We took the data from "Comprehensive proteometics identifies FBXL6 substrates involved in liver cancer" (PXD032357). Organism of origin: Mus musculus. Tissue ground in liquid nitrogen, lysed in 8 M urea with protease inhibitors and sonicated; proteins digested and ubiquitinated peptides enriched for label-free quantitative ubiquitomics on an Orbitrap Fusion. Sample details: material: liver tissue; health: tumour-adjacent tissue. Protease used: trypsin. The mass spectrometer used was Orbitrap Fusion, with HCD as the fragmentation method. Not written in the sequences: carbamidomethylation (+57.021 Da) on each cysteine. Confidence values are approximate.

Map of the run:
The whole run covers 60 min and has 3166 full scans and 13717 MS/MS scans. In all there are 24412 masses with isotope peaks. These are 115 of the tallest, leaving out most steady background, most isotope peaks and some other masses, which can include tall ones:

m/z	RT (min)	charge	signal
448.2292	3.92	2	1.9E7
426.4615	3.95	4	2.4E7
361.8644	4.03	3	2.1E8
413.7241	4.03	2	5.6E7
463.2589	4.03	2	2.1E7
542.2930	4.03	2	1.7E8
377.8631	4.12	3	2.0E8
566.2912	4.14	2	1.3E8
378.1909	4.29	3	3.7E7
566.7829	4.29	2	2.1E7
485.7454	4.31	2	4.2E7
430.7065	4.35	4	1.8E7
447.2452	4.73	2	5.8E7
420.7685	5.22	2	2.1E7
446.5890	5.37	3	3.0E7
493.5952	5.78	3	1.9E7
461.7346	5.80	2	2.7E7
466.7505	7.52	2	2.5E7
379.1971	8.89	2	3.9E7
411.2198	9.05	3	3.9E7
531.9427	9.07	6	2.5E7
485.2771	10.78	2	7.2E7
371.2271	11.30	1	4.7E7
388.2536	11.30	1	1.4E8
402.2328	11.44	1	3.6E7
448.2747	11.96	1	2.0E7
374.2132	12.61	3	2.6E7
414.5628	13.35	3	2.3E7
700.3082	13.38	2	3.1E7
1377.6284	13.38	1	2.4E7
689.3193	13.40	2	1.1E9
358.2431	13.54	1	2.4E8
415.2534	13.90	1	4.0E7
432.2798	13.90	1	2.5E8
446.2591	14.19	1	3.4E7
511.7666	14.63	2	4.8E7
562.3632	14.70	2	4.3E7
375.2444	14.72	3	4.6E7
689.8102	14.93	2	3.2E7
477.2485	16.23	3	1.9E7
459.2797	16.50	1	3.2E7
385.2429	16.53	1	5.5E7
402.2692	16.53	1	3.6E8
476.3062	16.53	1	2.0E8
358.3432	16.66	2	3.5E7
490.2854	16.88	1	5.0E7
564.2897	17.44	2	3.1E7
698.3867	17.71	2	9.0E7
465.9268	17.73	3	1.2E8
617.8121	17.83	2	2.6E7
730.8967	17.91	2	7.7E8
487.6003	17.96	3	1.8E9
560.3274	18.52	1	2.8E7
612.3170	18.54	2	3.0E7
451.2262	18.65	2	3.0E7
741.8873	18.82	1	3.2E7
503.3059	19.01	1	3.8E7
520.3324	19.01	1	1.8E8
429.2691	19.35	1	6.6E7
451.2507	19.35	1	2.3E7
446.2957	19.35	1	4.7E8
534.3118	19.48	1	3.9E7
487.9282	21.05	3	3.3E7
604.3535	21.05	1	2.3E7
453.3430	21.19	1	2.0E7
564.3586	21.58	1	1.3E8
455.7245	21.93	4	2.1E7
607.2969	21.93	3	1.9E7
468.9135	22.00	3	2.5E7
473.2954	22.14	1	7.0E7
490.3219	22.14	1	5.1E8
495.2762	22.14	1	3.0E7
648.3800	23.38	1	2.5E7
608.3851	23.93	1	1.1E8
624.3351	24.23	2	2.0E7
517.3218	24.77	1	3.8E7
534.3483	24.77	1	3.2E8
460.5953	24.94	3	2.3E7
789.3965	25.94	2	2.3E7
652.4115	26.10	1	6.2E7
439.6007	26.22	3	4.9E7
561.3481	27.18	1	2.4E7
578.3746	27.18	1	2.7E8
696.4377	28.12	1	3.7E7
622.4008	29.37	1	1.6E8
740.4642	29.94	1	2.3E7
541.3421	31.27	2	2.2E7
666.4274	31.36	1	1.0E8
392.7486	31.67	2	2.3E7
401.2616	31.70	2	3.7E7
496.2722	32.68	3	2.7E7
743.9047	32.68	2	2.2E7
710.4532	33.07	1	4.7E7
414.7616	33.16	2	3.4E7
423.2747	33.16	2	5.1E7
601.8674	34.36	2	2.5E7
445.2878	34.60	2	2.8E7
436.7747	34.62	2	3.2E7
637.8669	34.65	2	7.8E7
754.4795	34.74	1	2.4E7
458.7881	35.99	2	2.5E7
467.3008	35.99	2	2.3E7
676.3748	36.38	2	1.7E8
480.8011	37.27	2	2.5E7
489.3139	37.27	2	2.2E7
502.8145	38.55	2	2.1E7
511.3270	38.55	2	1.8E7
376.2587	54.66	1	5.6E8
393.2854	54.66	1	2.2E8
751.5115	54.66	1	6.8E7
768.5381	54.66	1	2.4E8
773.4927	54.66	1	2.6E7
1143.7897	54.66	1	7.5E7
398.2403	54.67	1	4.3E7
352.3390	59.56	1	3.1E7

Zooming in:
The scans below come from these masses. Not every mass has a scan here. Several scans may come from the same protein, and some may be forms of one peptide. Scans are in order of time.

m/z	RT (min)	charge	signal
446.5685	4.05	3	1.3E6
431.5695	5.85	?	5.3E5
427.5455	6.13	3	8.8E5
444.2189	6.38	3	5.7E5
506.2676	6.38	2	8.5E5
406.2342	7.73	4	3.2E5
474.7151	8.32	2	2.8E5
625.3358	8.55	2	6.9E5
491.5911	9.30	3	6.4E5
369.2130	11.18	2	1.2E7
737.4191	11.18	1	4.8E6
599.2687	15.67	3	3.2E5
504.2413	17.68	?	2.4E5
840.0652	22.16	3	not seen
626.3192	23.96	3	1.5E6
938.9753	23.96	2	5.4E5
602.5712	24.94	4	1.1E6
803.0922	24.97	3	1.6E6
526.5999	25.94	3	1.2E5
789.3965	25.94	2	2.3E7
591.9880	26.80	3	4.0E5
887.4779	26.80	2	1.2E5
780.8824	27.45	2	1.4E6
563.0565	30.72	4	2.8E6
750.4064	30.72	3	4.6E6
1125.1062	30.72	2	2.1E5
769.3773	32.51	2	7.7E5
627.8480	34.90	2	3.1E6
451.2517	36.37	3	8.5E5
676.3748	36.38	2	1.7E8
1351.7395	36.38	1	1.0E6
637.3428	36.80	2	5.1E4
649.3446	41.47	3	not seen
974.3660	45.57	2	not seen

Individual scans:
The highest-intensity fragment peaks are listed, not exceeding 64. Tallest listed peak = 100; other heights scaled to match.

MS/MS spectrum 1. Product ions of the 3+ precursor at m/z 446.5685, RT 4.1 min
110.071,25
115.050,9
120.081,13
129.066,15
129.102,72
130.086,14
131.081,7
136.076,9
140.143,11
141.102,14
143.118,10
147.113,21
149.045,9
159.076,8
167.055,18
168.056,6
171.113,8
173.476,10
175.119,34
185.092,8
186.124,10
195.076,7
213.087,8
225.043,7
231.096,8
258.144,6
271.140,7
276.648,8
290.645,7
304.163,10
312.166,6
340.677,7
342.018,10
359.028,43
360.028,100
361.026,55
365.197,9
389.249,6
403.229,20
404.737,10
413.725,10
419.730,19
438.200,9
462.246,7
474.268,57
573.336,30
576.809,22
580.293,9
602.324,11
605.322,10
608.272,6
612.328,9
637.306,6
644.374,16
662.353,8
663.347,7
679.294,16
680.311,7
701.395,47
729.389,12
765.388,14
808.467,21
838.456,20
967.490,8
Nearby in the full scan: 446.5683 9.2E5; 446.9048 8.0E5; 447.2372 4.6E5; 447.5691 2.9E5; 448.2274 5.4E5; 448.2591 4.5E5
Possible identities:
1. GAK(gg)EHGAVAVER (99%)
Peak labels:
110.07: Imm-H
129.07: b2
175.12: y1
304.16: y2
365.20: int. HGAV
403.23: y3
419.73: y8(2+)
474.27: y4
573.34: y5
605.32: y10(2+)
637.31: b5
644.37: y6
701.40: y7
838.46: y8
967.49: y9

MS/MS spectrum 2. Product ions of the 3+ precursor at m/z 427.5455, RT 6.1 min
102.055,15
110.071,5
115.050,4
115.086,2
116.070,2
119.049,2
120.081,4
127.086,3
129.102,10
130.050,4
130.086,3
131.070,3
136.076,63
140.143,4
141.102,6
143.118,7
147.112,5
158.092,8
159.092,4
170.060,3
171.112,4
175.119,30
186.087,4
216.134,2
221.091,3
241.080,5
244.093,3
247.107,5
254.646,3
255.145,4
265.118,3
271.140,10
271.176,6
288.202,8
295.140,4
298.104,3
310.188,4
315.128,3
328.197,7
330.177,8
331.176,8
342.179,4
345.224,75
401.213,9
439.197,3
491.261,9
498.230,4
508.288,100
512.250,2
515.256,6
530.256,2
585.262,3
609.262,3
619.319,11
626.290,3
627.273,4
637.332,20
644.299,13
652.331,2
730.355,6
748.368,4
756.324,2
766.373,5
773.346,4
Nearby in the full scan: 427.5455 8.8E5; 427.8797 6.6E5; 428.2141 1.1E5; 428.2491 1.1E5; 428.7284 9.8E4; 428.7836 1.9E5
Possible identities:
1. SK(gg)ANEEYGLR (99%)
Peak labels:
102.06: Imm-E
136.08: Imm-Y
143.12: int. GL-CO
158.09: y1-NH3
171.11: int. GL
175.12: y1
186.09: int. AN
221.09: int. YG
244.09: int. NE
254.65: y4(2+)
271.18: y2-NH3
288.20: y2
315.13: int. ANE
328.20: y3-NH3
330.18: b2
345.22: y3
401.21: b3
491.26: y4-NH3
498.23: b4-NH3
508.29: y4
515.26: b4
619.32: y5-H2O
626.29: b5-H2O
627.27: b5-NH3
637.33: y5
644.30: b5
748.37: y6-H2O
766.37: y6
773.35: b6

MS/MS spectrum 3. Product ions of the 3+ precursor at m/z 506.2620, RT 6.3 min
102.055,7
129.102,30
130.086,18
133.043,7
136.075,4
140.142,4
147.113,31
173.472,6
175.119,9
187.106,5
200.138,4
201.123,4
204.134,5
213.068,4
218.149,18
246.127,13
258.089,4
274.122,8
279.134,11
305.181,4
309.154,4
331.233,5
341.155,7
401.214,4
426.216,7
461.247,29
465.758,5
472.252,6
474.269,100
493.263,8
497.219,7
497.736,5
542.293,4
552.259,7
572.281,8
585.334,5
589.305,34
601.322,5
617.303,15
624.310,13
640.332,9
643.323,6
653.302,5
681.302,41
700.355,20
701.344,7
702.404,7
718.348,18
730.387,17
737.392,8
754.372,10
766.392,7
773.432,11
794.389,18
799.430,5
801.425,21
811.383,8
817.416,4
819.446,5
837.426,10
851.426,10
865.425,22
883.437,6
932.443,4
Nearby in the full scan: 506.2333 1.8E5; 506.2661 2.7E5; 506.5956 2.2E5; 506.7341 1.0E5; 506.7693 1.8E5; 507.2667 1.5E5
Possible identities:
1. GTK(gg)AIDVEQGQTR (99%)
Peak labels:
102.06: Imm-E
175.12: y1
401.21: b3
461.25: y4
472.25: b4
542.29: int. K(gg)AID
572.28: y5-NH3
585.33: b5
589.31: y5
718.35: y6
799.43: b7
817.42: y7
932.44: y8
Probable second peptide in the scan: RFTM(ox)ELAK (2+, m/z 506.27): y1 147.11, y2 218.15, y3 331.23, b4 552.26, b5 681.30, b6 794.39, b7 865.43

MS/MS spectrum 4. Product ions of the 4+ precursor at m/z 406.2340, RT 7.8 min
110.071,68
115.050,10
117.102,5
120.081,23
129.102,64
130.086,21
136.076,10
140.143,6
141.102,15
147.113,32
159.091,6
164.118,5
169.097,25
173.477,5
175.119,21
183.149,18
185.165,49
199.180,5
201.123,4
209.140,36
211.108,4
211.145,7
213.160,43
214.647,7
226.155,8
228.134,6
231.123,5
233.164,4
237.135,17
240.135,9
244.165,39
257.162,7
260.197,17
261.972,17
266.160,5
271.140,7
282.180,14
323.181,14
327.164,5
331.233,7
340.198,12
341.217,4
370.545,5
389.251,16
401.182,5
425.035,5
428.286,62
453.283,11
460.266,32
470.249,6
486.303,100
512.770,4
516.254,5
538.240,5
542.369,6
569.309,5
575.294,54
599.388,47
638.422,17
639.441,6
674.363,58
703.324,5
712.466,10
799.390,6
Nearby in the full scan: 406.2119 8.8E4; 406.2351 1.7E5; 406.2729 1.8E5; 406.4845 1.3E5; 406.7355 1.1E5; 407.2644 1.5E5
Possible identities:
1. KHFNSQK(gg)PIPAIK (85%)
2. K(gg)HFNSQKPIPAIK (10%)
Peak labels (best match):
110.07: Imm-H
120.08: Imm-F
129.10: y1-H2O
130.09: y1-NH3
147.11: y1
214.65: y4(2+)
260.20: y2
266.16: b2
282.18: int. IPA
331.23: y3
428.29: y4
453.28: int. K(gg)PI
638.42: y6

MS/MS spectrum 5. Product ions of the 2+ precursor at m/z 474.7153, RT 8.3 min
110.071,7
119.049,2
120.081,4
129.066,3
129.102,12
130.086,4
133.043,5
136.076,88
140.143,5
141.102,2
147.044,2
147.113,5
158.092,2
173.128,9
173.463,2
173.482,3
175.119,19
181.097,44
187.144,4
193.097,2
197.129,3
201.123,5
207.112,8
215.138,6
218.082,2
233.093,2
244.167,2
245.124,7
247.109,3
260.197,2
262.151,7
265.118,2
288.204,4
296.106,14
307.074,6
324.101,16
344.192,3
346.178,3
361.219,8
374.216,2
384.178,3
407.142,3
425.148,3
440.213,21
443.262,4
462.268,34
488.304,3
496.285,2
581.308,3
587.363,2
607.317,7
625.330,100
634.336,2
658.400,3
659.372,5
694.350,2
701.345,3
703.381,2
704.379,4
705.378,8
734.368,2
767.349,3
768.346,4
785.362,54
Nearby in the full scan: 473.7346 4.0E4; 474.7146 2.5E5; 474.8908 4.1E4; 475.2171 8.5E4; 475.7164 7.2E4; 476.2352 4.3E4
Possible identities:
1. YCYTVSR (99%)
Peak labels:
133.04: Imm-C(cam)
136.08: Imm-Y
158.09: y1-NH3
173.13: int. TV-CO
175.12: y1
201.12: int. TV
245.12: y2-NH3
247.11: int. YT-H2O
262.15: y2
265.12: int. YT
296.11: a2
324.10: b2
344.19: y3-NH3
361.22: y3
384.18: y6-H2O(2+)
425.15: int. CYT
462.27: y4
607.32: y5-H2O
625.33: y5
767.35: y6-H2O
785.36: y6

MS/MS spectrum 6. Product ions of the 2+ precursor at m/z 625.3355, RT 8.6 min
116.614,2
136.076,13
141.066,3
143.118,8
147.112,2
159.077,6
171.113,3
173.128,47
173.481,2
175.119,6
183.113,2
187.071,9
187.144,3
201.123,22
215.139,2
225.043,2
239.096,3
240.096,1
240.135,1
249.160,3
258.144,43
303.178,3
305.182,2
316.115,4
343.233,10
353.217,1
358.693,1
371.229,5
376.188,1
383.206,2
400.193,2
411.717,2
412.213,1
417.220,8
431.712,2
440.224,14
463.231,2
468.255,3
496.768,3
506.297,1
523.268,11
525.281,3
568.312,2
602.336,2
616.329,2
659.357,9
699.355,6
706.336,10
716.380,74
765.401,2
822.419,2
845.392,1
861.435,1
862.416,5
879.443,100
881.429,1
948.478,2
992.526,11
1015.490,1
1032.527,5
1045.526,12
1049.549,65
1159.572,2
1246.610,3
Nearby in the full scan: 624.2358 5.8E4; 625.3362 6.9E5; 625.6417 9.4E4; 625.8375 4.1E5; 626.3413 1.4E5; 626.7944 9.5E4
Possible identities:
1. SLGLYGK(gg)NQR (99%)
Peak labels:
136.08: Imm-Y
143.12: int. LG-CO
171.11: int. LG
173.13: a2
175.12: y1
183.11: b2-H2O
201.12: b2
240.14: b3-H2O
258.14: b3
303.18: y2
343.23: a4
353.22: b4-H2O
358.69: y5(2+)
371.23: b4
400.19: y3-NH3
417.22: y3
431.71: y6-NH3(2+)
440.22: y6(2+)
463.23: int. YGK(gg)
496.77: y7(2+)
525.28: y8(2+)
616.33: precursor-H2O(2+)
659.36: y4
699.36: y5-NH3
716.38: y5
862.42: y6-NH3
879.44: y6
992.53: y7
1032.53: y8-NH3
1049.55: y8

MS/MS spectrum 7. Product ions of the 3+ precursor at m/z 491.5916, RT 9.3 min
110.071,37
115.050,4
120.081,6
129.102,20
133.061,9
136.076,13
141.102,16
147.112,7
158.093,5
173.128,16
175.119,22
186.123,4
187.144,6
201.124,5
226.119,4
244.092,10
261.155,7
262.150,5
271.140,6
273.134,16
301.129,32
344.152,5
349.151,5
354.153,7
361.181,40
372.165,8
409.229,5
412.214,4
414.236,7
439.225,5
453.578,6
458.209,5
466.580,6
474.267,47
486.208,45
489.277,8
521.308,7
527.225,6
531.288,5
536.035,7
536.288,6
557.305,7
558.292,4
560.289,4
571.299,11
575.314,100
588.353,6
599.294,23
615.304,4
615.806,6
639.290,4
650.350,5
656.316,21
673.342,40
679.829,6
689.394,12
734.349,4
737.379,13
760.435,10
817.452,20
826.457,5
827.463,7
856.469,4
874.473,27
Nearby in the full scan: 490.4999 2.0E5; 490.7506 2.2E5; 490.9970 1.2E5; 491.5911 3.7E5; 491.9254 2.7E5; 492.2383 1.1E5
Possible identities:
1. HYANIGK(gg)TLGER (99%)
Peak labels:
110.07: Imm-H
136.08: Imm-Y
158.09: y1-NH3
175.12: y1
273.13: a2
301.13: b2
344.15: y3-NH3
349.15: int. YAN
354.15: b3-H2O
361.18: y3
372.17: b3
409.23: y6(2+)
474.27: y4
486.21: b4
557.31: y5-H2O
558.29: y5-NH3
571.30: a5
575.31: y5
599.29: b5
639.29: b6-NH3
656.32: b6
817.45: y6
856.47: y7-H2O
874.47: y7

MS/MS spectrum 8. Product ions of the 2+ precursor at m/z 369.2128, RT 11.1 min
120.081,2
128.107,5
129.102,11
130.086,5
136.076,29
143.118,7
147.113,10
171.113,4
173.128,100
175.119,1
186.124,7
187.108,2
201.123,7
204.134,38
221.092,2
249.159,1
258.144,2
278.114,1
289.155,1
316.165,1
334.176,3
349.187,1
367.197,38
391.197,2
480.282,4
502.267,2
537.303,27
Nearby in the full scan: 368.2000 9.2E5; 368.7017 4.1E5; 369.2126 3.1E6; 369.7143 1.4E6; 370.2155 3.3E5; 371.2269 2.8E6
Relative to scan 6, this peptide measures about 512.25 Da lighter. Recurring here: scan 6's b2 and b3. Shifted by that mass: scan 6's y4 to 147.11 (y1 here), y5 to 204.13 (y2 here), y6 to 367.20 (y3 here), y7 to 480.28 (y4 here), y8 to 537.30 (y5 here).
Possible identities:
1. SLGLYGK (99%)
Peak labels:
129.10: y1-H2O
130.09: y1-NH3
136.08: Imm-Y
143.12: int. LG-CO
147.11: y1
171.11: int. LG
173.13: a2
186.12: y2-H2O
187.11: y2-NH3
201.12: b2
204.13: y2
221.09: int. YG
258.14: b3
334.18: int. GLY
349.19: y3-H2O
367.20: y3
391.20: int. GLYG
480.28: y4
537.30: y5

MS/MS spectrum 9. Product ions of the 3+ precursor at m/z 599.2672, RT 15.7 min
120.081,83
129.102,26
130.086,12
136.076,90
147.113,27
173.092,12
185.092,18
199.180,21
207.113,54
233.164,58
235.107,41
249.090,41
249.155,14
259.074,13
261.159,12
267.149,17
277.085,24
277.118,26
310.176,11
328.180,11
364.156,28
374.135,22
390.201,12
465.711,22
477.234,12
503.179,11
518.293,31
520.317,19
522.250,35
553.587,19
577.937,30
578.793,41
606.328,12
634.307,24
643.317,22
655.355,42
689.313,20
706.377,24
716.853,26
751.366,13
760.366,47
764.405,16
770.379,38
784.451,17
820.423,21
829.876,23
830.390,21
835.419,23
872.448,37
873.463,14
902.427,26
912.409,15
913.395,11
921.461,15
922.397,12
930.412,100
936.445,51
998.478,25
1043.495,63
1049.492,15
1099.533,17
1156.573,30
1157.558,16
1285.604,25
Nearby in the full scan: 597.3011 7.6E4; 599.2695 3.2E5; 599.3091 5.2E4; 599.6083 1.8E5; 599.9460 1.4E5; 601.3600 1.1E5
Possible identities:
1. M(ox)ESFELLCDHK(gg)EK (90%)
Peak labels:
120.08: Imm-F
129.10: y1-H2O
130.09: y1-NH3
147.11: y1
207.11: int. SF-CO
235.11: int. SF
249.09: a2
259.07: b2-H2O
277.09: b2
277.12: int. FE
328.18: y4(2+)
390.20: int. FEL
465.71: y6(2+)
477.23: int. SFEL
518.29: y3
522.25: y7(2+)
577.94: precursor-CH4SO(3+)
578.79: y8(2+)
634.31: y9-H2O(2+)
643.32: y9(2+)
655.36: y4
689.31: b6-CH4SO
716.85: y10(2+)
751.37: y11-H2O(2+)
760.37: y11(2+)
770.38: y5
912.41: y6-H2O
913.40: y6-NH3
930.41: y6
1043.50: y7
1156.57: y8

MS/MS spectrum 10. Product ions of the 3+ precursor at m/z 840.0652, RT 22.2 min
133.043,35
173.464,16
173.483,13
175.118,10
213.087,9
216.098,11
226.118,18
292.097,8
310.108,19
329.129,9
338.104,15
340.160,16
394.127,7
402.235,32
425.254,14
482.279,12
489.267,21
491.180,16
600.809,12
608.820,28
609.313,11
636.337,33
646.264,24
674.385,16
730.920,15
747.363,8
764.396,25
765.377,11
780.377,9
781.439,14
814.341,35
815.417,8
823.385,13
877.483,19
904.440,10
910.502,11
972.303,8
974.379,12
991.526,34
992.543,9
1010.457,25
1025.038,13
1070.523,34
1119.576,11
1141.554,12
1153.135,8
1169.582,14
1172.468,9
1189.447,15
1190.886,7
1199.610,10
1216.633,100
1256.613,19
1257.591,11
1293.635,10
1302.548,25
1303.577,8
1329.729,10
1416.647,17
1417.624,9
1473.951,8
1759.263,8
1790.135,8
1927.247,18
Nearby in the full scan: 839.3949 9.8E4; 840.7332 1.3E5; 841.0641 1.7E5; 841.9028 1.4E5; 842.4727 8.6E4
Possible identities:
1. K(gg)ENCPACSQLPQNIQFSPSAK (99%)
Peak labels:
133.04: Imm-C(cam)
216.10: int. SQ
226.12: int. PQ
329.13: int. CPA
340.16: int. PQN
402.24: y4
489.27: y5
608.82: y11(2+)
636.34: y6
646.26: b4
747.36: y7-NH3
764.40: y7
814.34: b6
877.48: y8
974.38: b7
991.53: y9
1119.58: y10
1172.47: b9-NH3
1199.61: y11-NH3
1216.63: y11
1302.55: b10
1329.73: y12

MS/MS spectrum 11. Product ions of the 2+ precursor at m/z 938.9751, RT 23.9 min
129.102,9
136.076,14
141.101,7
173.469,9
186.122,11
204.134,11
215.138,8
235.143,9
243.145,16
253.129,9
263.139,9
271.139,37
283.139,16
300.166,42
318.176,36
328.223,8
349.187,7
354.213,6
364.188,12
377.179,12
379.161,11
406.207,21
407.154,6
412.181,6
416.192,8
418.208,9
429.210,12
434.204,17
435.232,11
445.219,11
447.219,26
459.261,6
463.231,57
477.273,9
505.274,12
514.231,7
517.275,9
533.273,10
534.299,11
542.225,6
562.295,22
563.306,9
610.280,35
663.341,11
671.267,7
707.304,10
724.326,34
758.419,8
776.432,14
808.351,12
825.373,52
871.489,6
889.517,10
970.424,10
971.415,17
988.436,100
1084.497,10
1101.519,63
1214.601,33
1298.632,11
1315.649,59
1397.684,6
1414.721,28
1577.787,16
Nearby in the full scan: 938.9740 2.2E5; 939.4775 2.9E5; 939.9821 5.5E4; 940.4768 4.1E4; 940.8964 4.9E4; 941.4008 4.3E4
Possible identities:
1. GK(gg)YVTLIYTNYENGK (99%)
Peak labels:
129.10: y1-H2O
136.08: Imm-Y
186.12: y2-H2O
204.13: y2
215.14: int. TL
235.14: int. YV-CO
263.14: int. YV
283.14: b2-NH3
300.17: b2
318.18: y3
328.22: int. TLI
364.19: int. YVT
379.16: int. YTN
406.21: int. K(gg)Y
407.15: int. NYE
429.21: y4-H2O
435.23: a3
445.22: b3-H2O
447.22: y4
463.23: b3
477.27: int. YVTL
505.27: int. K(gg)YV
534.30: a4
542.23: int. YTNY
562.30: b4
610.28: y5
663.34: b5
707.30: y6-NH3
724.33: y6
758.42: b6-H2O
776.43: b6
808.35: y7-NH3
825.37: y7
889.52: b7
970.42: y8-H2O
971.42: y8-NH3
988.44: y8
1084.50: y9-NH3
1101.52: y9
1214.60: y10
1298.63: y11-NH3
1315.65: y11
1397.68: y12-NH3
1414.72: y12
1577.79: y13

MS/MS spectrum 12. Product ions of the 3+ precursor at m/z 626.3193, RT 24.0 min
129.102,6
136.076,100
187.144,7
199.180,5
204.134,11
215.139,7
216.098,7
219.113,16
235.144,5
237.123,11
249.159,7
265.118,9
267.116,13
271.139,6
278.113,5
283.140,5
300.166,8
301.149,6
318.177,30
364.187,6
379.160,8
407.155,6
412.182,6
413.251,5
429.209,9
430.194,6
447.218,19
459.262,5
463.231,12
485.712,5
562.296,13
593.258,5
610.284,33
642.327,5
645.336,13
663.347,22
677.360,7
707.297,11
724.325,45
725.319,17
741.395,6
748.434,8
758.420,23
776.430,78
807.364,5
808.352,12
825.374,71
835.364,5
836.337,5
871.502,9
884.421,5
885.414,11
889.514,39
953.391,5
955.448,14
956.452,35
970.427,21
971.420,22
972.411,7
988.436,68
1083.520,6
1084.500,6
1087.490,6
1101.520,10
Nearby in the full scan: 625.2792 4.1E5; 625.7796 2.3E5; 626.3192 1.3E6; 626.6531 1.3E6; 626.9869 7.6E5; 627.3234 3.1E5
Same neutral mass as scan 11, in a different charge state and at about the same time. Recurring here: that scan's y2, y3, y4, y5, y6, y7, y8 and y9.
Possible identities:
1. GK(gg)YVTLIYTNYENGK (99%)
Peak labels:
129.10: y1-H2O
136.08: Imm-Y
187.14: int. TL-CO
204.13: y2
215.14: int. TL
216.10: int. TN
237.12: int. YT-CO
265.12: int. YT
278.11: int. NY
283.14: b2-NH3
300.17: b2
301.15: y3-NH3
318.18: y3
364.19: int. YVT
379.16: int. YTN
407.16: int. NYE
429.21: y4-H2O
430.19: y4-NH3
447.22: y4
463.23: b3
485.71: y8-H2O(2+)
562.30: b4
593.26: y5-NH3
610.28: y5
645.34: b5-H2O
663.35: b5
707.30: y6-NH3
724.33: y6
748.43: a6
758.42: b6-H2O
776.43: b6
807.36: y7-H2O
808.35: y7-NH3
825.37: y7
871.50: b7-H2O
889.51: b7
970.43: y8-H2O
988.44: y8
1083.52: y9-H2O
1084.50: y9-NH3
1101.52: y9

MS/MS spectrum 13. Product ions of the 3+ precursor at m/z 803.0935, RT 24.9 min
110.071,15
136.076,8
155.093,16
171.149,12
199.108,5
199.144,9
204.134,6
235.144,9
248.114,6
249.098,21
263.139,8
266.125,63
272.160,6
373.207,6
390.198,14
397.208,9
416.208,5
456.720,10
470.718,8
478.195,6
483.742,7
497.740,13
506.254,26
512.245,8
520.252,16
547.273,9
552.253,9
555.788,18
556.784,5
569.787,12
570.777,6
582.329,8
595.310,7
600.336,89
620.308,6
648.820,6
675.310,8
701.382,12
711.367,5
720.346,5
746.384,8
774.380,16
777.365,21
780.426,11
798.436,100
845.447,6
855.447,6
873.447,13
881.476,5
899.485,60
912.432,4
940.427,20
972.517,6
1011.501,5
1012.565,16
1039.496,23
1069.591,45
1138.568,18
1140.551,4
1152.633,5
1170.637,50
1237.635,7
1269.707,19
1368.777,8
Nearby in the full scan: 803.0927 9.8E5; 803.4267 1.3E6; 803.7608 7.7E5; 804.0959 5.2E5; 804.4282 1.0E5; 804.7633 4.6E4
Possible identities:
1. HQPDGK(gg)YVVVTGITPTPLGEGK (99%)
Peak labels:
110.07: Imm-H
136.08: Imm-Y
171.15: int. VV-CO
199.11: int. TP
199.14: int. VV
204.13: y2
235.14: int. YV-CO
248.11: b2-H2O
249.10: b2-NH3
263.14: int. YV
266.13: b2
272.16: int. TGI
373.21: int. TGIT
390.20: y4
397.21: int. TPTP
470.72: b7(2+)
512.25: int. PDGK(gg)
520.25: b8(2+)
569.79: b9(2+)
582.33: y6-H2O
595.31: int. PTPLGE
600.34: y6
675.31: int. PDGK(gg)Y
701.38: y7
746.38: b13-NH3(2+)
774.38: int. PDGK(gg)YV
777.37: b6
780.43: y8-H2O
798.44: y8
881.48: y9-H2O
899.49: y9
912.43: a7
940.43: b7
1011.50: a8
1012.57: y10
1039.50: b8
1069.59: y11
1138.57: b9
1152.63: y12-H2O
1170.64: y12
1237.64: b10
1269.71: y13
1368.78: y14

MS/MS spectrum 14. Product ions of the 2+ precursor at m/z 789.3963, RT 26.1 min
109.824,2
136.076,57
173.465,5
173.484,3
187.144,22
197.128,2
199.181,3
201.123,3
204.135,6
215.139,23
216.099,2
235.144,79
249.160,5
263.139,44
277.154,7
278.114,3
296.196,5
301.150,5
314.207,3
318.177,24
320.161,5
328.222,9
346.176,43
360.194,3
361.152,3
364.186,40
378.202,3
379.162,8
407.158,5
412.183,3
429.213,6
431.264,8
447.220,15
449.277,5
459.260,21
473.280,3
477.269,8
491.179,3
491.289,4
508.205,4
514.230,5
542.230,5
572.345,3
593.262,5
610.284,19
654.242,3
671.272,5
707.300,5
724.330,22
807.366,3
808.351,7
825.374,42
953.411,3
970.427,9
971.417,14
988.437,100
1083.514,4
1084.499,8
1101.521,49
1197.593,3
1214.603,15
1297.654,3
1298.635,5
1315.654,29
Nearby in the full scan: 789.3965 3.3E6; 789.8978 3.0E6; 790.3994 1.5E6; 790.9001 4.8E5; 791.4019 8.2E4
Against scan 11, the neutral mass is about 299.16 Da lighter. Recurring here: that scan's y4, y5, y6, y7, y8, y9, y10 and y11. Moved by the same mass: that scan's b4 to 263.14 (b2 here), b5 to 364.19 (b3 here), b6 to 477.27 (b4 here).
Possible identities:
1. YVTLIYTNYENGK (99%)
Peak labels:
136.08: Imm-Y
187.14: int. TL-CO
197.13: int. TL-H2O
201.12: int. VT
204.14: y2
215.14: int. TL
216.10: int. TN
235.14: a2
249.16: int. IY-CO
263.14: b2
277.15: int. IY
278.11: int. NY
296.20: int. VTL-H2O
301.15: y3-NH3
314.21: int. VTL
318.18: y3
328.22: int. TLI
346.18: b3-H2O
360.19: int. IYT-H2O
361.15: int. YTN-H2O
364.19: b3
378.20: int. IYT
379.16: int. YTN
407.16: int. NYE
429.21: y4-H2O
447.22: y4
449.28: a4
459.26: b4-H2O
477.27: b4
491.29: int. TLIY
508.21: int. TNYE
572.35: b5-H2O
593.26: y5-NH3
610.28: y5
707.30: y6-NH3
724.33: y6
807.37: y7-H2O
808.35: y7-NH3
825.37: y7
970.43: y8-H2O
971.42: y8-NH3
988.44: y8
1083.51: y9-H2O
1084.50: y9-NH3
1101.52: y9
1214.60: y10
1298.64: y11-NH3
1315.65: y11

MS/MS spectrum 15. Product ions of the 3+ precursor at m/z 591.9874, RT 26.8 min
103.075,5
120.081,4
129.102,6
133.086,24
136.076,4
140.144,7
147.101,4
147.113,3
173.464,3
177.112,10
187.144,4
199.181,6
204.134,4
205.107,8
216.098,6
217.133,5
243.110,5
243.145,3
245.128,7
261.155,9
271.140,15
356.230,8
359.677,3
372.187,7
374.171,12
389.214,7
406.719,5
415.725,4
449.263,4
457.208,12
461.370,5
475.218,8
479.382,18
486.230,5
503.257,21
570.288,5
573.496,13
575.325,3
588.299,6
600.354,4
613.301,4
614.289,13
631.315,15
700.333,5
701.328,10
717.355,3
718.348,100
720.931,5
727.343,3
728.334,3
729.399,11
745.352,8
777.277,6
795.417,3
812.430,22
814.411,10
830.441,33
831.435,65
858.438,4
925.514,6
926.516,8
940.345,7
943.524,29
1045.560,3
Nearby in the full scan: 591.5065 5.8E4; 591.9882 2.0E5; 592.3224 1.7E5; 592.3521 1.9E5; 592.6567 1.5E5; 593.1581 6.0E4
Possible identities:
1. LK(gg)PFETLLSQNQGGK (99%)
Peak labels:
120.08: Imm-F
129.10: y1-H2O
147.11: y1
204.13: y2
216.10: int. SQ
217.13: int. PF-CO
243.11: int. QN
243.15: y3-H2O
245.13: int. PF
261.16: y3
356.23: b2
359.68: y7(2+)
372.19: y4-NH3
374.17: int. PFE
389.21: y4
406.72: b6-H2O(2+)
415.73: b6(2+)
475.22: int. PFET
486.23: y5-NH3
503.26: y5
588.30: int. PFETL
600.35: b4
614.29: y6-NH3
631.32: y6
700.33: y7-H2O
701.33: y7-NH3
718.35: y7
729.40: b5
812.43: b6-H2O
830.44: b6
831.44: y8
925.51: b7-H2O
943.52: b7
1045.56: y10

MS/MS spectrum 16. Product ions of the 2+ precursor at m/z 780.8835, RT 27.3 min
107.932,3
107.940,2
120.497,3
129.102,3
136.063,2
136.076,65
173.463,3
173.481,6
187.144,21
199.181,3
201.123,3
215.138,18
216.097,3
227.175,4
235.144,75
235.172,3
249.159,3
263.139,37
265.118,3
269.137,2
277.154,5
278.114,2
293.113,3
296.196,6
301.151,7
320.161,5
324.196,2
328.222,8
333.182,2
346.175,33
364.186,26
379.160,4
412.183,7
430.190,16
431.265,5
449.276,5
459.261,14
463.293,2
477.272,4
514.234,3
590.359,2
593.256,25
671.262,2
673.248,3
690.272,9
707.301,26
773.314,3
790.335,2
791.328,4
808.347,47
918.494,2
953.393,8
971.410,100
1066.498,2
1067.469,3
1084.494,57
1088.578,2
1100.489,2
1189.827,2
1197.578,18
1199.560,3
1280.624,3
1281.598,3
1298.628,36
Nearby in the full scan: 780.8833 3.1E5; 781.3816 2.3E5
Relative to scan 14, this peptide measures about 17.03 Da lighter. Shared peaks include scan 14's b2, b3 and b4. Shifted by that mass: scan 14's y3 to 301.15, y4 to 430.19, y5 to 593.26, y6 to 707.30, y7 to 808.35.
Possible identities:
1. YVTLIYTNYEN(-nh3)GK (75%)
Peak labels:
129.10: y1-H2O
136.08: Imm-Y
187.14: int. TL-CO
199.18: int. LI-CO
201.12: int. VT
215.14: int. TL
216.10: int. TN
227.18: int. LI
235.14: a2
249.16: int. IY-CO
263.14: b2
265.12: int. YT
277.15: int. IY
278.11: int. NY
293.11: int. YE
301.15: y3
328.22: int. TLI
346.18: b3-H2O
364.19: b3
379.16: int. YTN
412.18: y4-H2O
430.19: y4
449.28: a4
459.26: b4-H2O
477.27: b4
590.36: b5
593.26: y5
690.27: y6-NH3
707.30: y6
790.34: y7-H2O
791.33: y7-NH3
808.35: y7
953.39: y8-H2O
971.41: y8
1067.47: y9-NH3
1084.49: y9
1197.58: y10
1280.62: y11-H2O
1281.60: y11-NH3
1298.63: y11

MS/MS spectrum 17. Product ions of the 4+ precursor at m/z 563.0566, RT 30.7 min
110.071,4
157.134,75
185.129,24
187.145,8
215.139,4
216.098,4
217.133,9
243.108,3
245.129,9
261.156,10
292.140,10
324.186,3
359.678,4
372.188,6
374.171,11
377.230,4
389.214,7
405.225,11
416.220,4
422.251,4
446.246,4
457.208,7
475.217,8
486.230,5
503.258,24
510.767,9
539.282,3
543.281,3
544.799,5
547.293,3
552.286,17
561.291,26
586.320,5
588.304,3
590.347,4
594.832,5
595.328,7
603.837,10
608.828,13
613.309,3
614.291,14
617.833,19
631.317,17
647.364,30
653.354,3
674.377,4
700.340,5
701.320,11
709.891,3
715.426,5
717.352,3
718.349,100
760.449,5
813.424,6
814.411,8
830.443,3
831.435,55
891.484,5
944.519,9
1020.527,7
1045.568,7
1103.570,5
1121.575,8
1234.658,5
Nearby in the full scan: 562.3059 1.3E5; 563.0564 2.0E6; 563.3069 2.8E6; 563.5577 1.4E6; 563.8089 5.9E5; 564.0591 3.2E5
Compared with scan 15, this peptide measures about 475.26 Da heavier. Shared peaks include that scan's y3, y4, y5, y6, y7, y7(2+), y8 and y10. Moved by the same mass, divided by the ion's charge: that scan's b6(2+) to 653.35 (b11(2+) here).
Possible identities:
1. ALPGHLK(gg)PFETLLSQNQGGK (90%)
Peak labels:
110.07: Imm-H
157.13: a2
185.13: b2
187.15: int. TL-CO
215.14: int. TL
216.10: int. SQ
217.13: int. PF-CO
243.11: int. QN
245.13: int. PF
261.16: y3
292.14: int. PGH
359.68: y7(2+)
372.19: y4-NH3
374.17: int. PFE
389.21: y4
405.23: int. LPGH
416.22: y8(2+)
475.22: int. PFET
486.23: y5-NH3
503.26: y5
588.30: int. PFETL
614.29: y6-NH3
631.32: y6
647.36: int. PGHLK(gg)
653.35: b11(2+)
700.34: y7-H2O
701.32: y7-NH3
709.89: b12(2+)
718.35: y7
813.42: y8-H2O
814.41: y8-NH3
831.44: y8
944.52: y9
1045.57: y10

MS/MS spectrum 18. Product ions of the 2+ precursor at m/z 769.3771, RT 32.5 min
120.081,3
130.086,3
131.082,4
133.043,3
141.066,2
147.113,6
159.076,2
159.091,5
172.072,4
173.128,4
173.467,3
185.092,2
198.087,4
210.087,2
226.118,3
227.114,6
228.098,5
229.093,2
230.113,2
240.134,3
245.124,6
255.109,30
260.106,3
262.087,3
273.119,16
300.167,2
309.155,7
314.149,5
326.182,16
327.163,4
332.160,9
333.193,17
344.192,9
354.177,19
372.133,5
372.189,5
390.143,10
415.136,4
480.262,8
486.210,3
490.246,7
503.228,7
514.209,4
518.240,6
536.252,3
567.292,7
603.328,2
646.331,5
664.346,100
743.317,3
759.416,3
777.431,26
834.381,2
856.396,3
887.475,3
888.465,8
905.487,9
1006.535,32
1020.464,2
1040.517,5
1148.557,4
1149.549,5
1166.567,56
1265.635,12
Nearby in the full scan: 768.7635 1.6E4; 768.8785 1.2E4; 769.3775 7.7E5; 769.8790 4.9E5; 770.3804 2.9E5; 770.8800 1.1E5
Possible identities:
1. GGGTVCTQLPSFWK (99%)
Peak labels:
120.08: Imm-F
130.09: y1-NH3
131.08: int. GT-CO
133.04: Imm-C(cam)
141.07: int. GT-H2O
147.11: y1
159.08: int. GT
159.09: Imm-W
172.07: b3
185.09: int. PS
230.11: int. TQ
245.12: a4
255.11: b4-H2O
260.11: int. VC
262.09: int. CT
273.12: b4
314.15: int. PSF-H2O
332.16: int. PSF
333.19: y2
344.19: a5
354.18: b5-H2O
372.13: int. CTQ-H2O
372.19: b5
390.14: int. CTQ
480.26: y3
503.23: int. CTQL
514.21: b6-H2O
518.24: int. PSFW
567.29: y4
646.33: y5-H2O
664.35: y5
743.32: b8-H2O
759.42: y6-H2O
777.43: y6
856.40: b9-H2O
887.48: y7-H2O
888.47: y7-NH3
905.49: y7
1006.54: y8
1148.56: y9-H2O
1149.55: y9-NH3
1166.57: y9
1265.64: y10

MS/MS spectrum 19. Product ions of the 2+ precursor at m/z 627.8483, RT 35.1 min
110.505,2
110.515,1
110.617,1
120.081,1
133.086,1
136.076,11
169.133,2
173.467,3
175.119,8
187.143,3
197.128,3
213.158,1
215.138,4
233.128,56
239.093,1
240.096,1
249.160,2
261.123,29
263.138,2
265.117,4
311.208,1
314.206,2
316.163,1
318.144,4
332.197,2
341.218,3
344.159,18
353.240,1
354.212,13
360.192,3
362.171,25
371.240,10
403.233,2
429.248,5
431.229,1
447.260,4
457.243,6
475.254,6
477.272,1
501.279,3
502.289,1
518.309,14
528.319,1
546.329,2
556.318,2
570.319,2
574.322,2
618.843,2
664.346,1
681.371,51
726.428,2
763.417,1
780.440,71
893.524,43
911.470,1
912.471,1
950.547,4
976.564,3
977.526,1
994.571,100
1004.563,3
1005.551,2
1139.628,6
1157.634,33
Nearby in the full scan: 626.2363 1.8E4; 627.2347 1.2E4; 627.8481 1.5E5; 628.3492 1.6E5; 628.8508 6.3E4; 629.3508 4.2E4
Possible identities:
1. PYTIVYFPVR (99%)
Peak labels:
120.08: Imm-F
136.08: Imm-Y
169.13: int. PV-CO
175.12: y1
187.14: int. TI-CO
197.13: int. PV
213.16: int. IV
215.14: int. TI
233.13: a2
261.12: b2
263.14: int. VY
265.12: int. YT
314.21: int. TIV
344.16: b3-H2O
354.21: y3-NH3
362.17: b3
371.24: y3
447.26: a4
457.24: b4-H2O
475.25: b4
477.27: int. YTIV
501.28: y4-NH3
518.31: y4
546.33: a5
556.32: b5-H2O
570.32: y9-H2O(2+)
574.32: b5
618.84: precursor-H2O(2+)
664.35: y5-NH3
681.37: y5
763.42: y6-NH3
780.44: y6
893.52: y7
976.56: y8-H2O
994.57: y8
1139.63: y9-H2O
1157.63: y9

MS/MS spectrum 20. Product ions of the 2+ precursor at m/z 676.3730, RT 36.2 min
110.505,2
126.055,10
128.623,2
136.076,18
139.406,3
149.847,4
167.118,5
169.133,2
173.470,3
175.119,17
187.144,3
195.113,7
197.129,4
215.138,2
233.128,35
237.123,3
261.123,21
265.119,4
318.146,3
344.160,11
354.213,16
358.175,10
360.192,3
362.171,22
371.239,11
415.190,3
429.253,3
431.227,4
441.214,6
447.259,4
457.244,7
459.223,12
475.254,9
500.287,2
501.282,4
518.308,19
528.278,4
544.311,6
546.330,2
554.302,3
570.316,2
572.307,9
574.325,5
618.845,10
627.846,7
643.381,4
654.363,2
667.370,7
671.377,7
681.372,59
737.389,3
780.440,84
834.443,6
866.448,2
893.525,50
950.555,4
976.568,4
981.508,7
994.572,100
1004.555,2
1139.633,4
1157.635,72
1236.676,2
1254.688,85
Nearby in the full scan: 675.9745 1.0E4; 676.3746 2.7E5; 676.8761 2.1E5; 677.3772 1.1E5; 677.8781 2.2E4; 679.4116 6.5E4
Against scan 19, the neutral mass is about 97.05 Da heavier. The peaks in common include scan 19's y1, y3, y4, y5, y6, y7, y8 and y9. Shifted by that mass: scan 19's b2 to 358.18 (b3 here), b3 to 459.22 (b4 here), b4 to 572.31 (b5 here), b5 to 671.38 (b6 here).
Possible identities:
1. PPYTIVYFPVR (99%)
Peak labels:
136.08: Imm-Y
167.12: a2
169.13: int. PV-CO
175.12: y1
187.14: int. TI-CO
195.11: b2
197.13: int. PV
215.14: int. TI
233.13: int. PY-CO
237.12: int. YT-CO
261.12: int. PY
265.12: int. YT
344.16: int. PYT-H2O
354.21: y3-NH3
358.18: b3
362.17: int. PYT
371.24: y3
431.23: a4
441.21: b4-H2O
459.22: b4
475.25: int. PYTI
501.28: y4-NH3
518.31: y4
544.31: a5
554.30: b5-H2O
570.32: y9-H2O(2+)
572.31: b5
574.33: int. PYTIV
618.85: y10-H2O(2+)
627.85: y10(2+)
643.38: a6
667.37: precursor-H2O(2+)
671.38: b6
681.37: y5
737.39: int. PYTIVY
780.44: y6
834.44: b7
893.53: y7
976.57: y8-H2O
981.51: b8
994.57: y8
1139.63: y9-H2O
1157.64: y9
1236.68: y10-H2O
1254.69: y10

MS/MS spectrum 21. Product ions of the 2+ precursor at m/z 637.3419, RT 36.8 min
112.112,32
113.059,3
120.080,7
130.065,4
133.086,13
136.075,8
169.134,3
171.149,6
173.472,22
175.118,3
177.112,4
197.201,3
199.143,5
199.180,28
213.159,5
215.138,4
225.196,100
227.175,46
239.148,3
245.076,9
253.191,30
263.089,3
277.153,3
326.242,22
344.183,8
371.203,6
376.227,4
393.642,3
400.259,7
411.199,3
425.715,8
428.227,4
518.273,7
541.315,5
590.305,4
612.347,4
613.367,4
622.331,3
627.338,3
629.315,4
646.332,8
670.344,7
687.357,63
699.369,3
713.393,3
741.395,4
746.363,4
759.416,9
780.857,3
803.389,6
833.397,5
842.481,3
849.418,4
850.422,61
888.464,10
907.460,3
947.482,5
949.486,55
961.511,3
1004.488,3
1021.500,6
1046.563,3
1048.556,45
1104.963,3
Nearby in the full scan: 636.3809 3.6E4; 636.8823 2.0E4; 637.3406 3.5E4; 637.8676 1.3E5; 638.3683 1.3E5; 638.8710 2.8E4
Possible identities: unknown
Seems to contain ions of: LLVVYPWTQR (2+, m/z 637.87): y1 175.12, b2 227.18, b3 326.24, y4 590.31, y5 687.36, y6 850.42, y7 949.49, y8 1048.56

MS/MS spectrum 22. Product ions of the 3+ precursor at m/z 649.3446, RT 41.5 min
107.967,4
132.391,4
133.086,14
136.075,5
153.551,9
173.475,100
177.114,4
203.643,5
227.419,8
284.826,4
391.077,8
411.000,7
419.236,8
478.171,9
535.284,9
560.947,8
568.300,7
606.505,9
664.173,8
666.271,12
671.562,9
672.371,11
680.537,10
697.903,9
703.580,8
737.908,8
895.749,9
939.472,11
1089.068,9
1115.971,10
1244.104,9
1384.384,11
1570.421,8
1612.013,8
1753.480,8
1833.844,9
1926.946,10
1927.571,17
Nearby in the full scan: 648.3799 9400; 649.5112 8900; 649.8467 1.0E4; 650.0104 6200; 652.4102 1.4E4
Possible identities: not identified

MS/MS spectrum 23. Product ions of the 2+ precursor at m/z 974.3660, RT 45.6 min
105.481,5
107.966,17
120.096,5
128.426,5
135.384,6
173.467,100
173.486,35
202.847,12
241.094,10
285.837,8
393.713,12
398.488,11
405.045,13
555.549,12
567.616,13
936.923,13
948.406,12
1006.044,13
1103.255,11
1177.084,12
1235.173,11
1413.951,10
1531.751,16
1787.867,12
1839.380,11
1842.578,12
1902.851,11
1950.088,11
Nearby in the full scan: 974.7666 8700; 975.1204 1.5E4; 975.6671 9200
Possible identities: none found

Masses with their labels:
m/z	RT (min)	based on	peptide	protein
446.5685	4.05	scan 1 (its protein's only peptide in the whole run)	GAK(gg)EHGAVAVER	Nsfl1c (rests on one peptide)
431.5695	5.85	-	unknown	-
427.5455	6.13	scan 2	SK(gg)ANEEYGLR	Tjp2
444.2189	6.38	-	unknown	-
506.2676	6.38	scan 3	GTK(gg)AIDVEQGQTR	Fah
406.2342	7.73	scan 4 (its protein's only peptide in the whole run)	KHFNSQK(gg)PIPAIK (site uncertain)	Dpyd (rests on one peptide)
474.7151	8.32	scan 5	YCYTVSR	Rmdn2
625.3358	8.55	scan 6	SLGLYGK(gg)NQR	Gstp1 (or a close relative)
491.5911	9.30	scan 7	HYANIGK(gg)TLGER	Rmdn2
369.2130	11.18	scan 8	SLGLYGK	Gstp1 (or a close relative)
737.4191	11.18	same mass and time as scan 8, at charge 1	SLGLYGK	Gstp1 (or a close relative)
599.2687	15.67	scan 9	M(ox)ESFELLCDHK(gg)EK	Rmdn2
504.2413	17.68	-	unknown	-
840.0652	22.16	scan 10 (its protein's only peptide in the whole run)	K(gg)ENCPACSQLPQNIQFSPSAK	Uba3 (rests on one peptide)
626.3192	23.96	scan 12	GK(gg)YVTLIYTNYENGK	Gstp1
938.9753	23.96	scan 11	GK(gg)YVTLIYTNYENGK	Gstp1
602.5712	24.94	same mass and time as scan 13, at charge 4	HQPDGK(gg)YVVVTGITPTPLGEGK	Mthfd1
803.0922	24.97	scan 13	HQPDGK(gg)YVVVTGITPTPLGEGK	Mthfd1
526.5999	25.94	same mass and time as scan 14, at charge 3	YVTLIYTNYENGK	Gstp1
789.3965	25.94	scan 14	YVTLIYTNYENGK	Gstp1
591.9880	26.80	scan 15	LK(gg)PFETLLSQNQGGK	Gstp1 (or a close relative)
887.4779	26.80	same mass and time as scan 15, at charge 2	LK(gg)PFETLLSQNQGGK	Gstp1 (or a close relative)
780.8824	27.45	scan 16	YVTLIYTNYEN(-nh3)GK (uncertain)	Gstp1, if the peptide is right
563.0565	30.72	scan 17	ALPGHLK(gg)PFETLLSQNQGGK	Gstp1 (or a close relative)
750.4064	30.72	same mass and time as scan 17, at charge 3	ALPGHLK(gg)PFETLLSQNQGGK	Gstp1 (or a close relative)
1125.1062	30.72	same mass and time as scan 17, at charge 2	ALPGHLK(gg)PFETLLSQNQGGK	Gstp1 (or a close relative)
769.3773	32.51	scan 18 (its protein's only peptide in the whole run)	GGGTVCTQLPSFWK	Dnase2 (rests on one peptide)
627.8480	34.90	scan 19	PYTIVYFPVR	Gstp1
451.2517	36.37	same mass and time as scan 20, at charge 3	PPYTIVYFPVR	Gstp1
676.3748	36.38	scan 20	PPYTIVYFPVR	Gstp1
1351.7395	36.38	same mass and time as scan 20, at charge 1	PPYTIVYFPVR	Gstp1
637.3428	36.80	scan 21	unknown	-
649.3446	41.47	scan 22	unknown	-
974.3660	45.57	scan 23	unknown	-

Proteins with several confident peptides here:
- Scans 5, 7 and 9: 3 peptides of Regulator of microtubule dynamics protein 2 (Rmdn2, Q8BSE0). These scans cover residues 197-209, 239-250 and 312-318 of its 410 residues.
- Scans 6, 8, 11, 12, 14, 15, 17, 19 and 20: 8 peptides of Glutathione S-transferase P 1 (Gstp1, P19157). These scans cover residues 2-12, 76-85, 102-116 and 122-141 of its 210 residues. 4 of the peptides could also come from a close relative. Scan 16 may belong here too.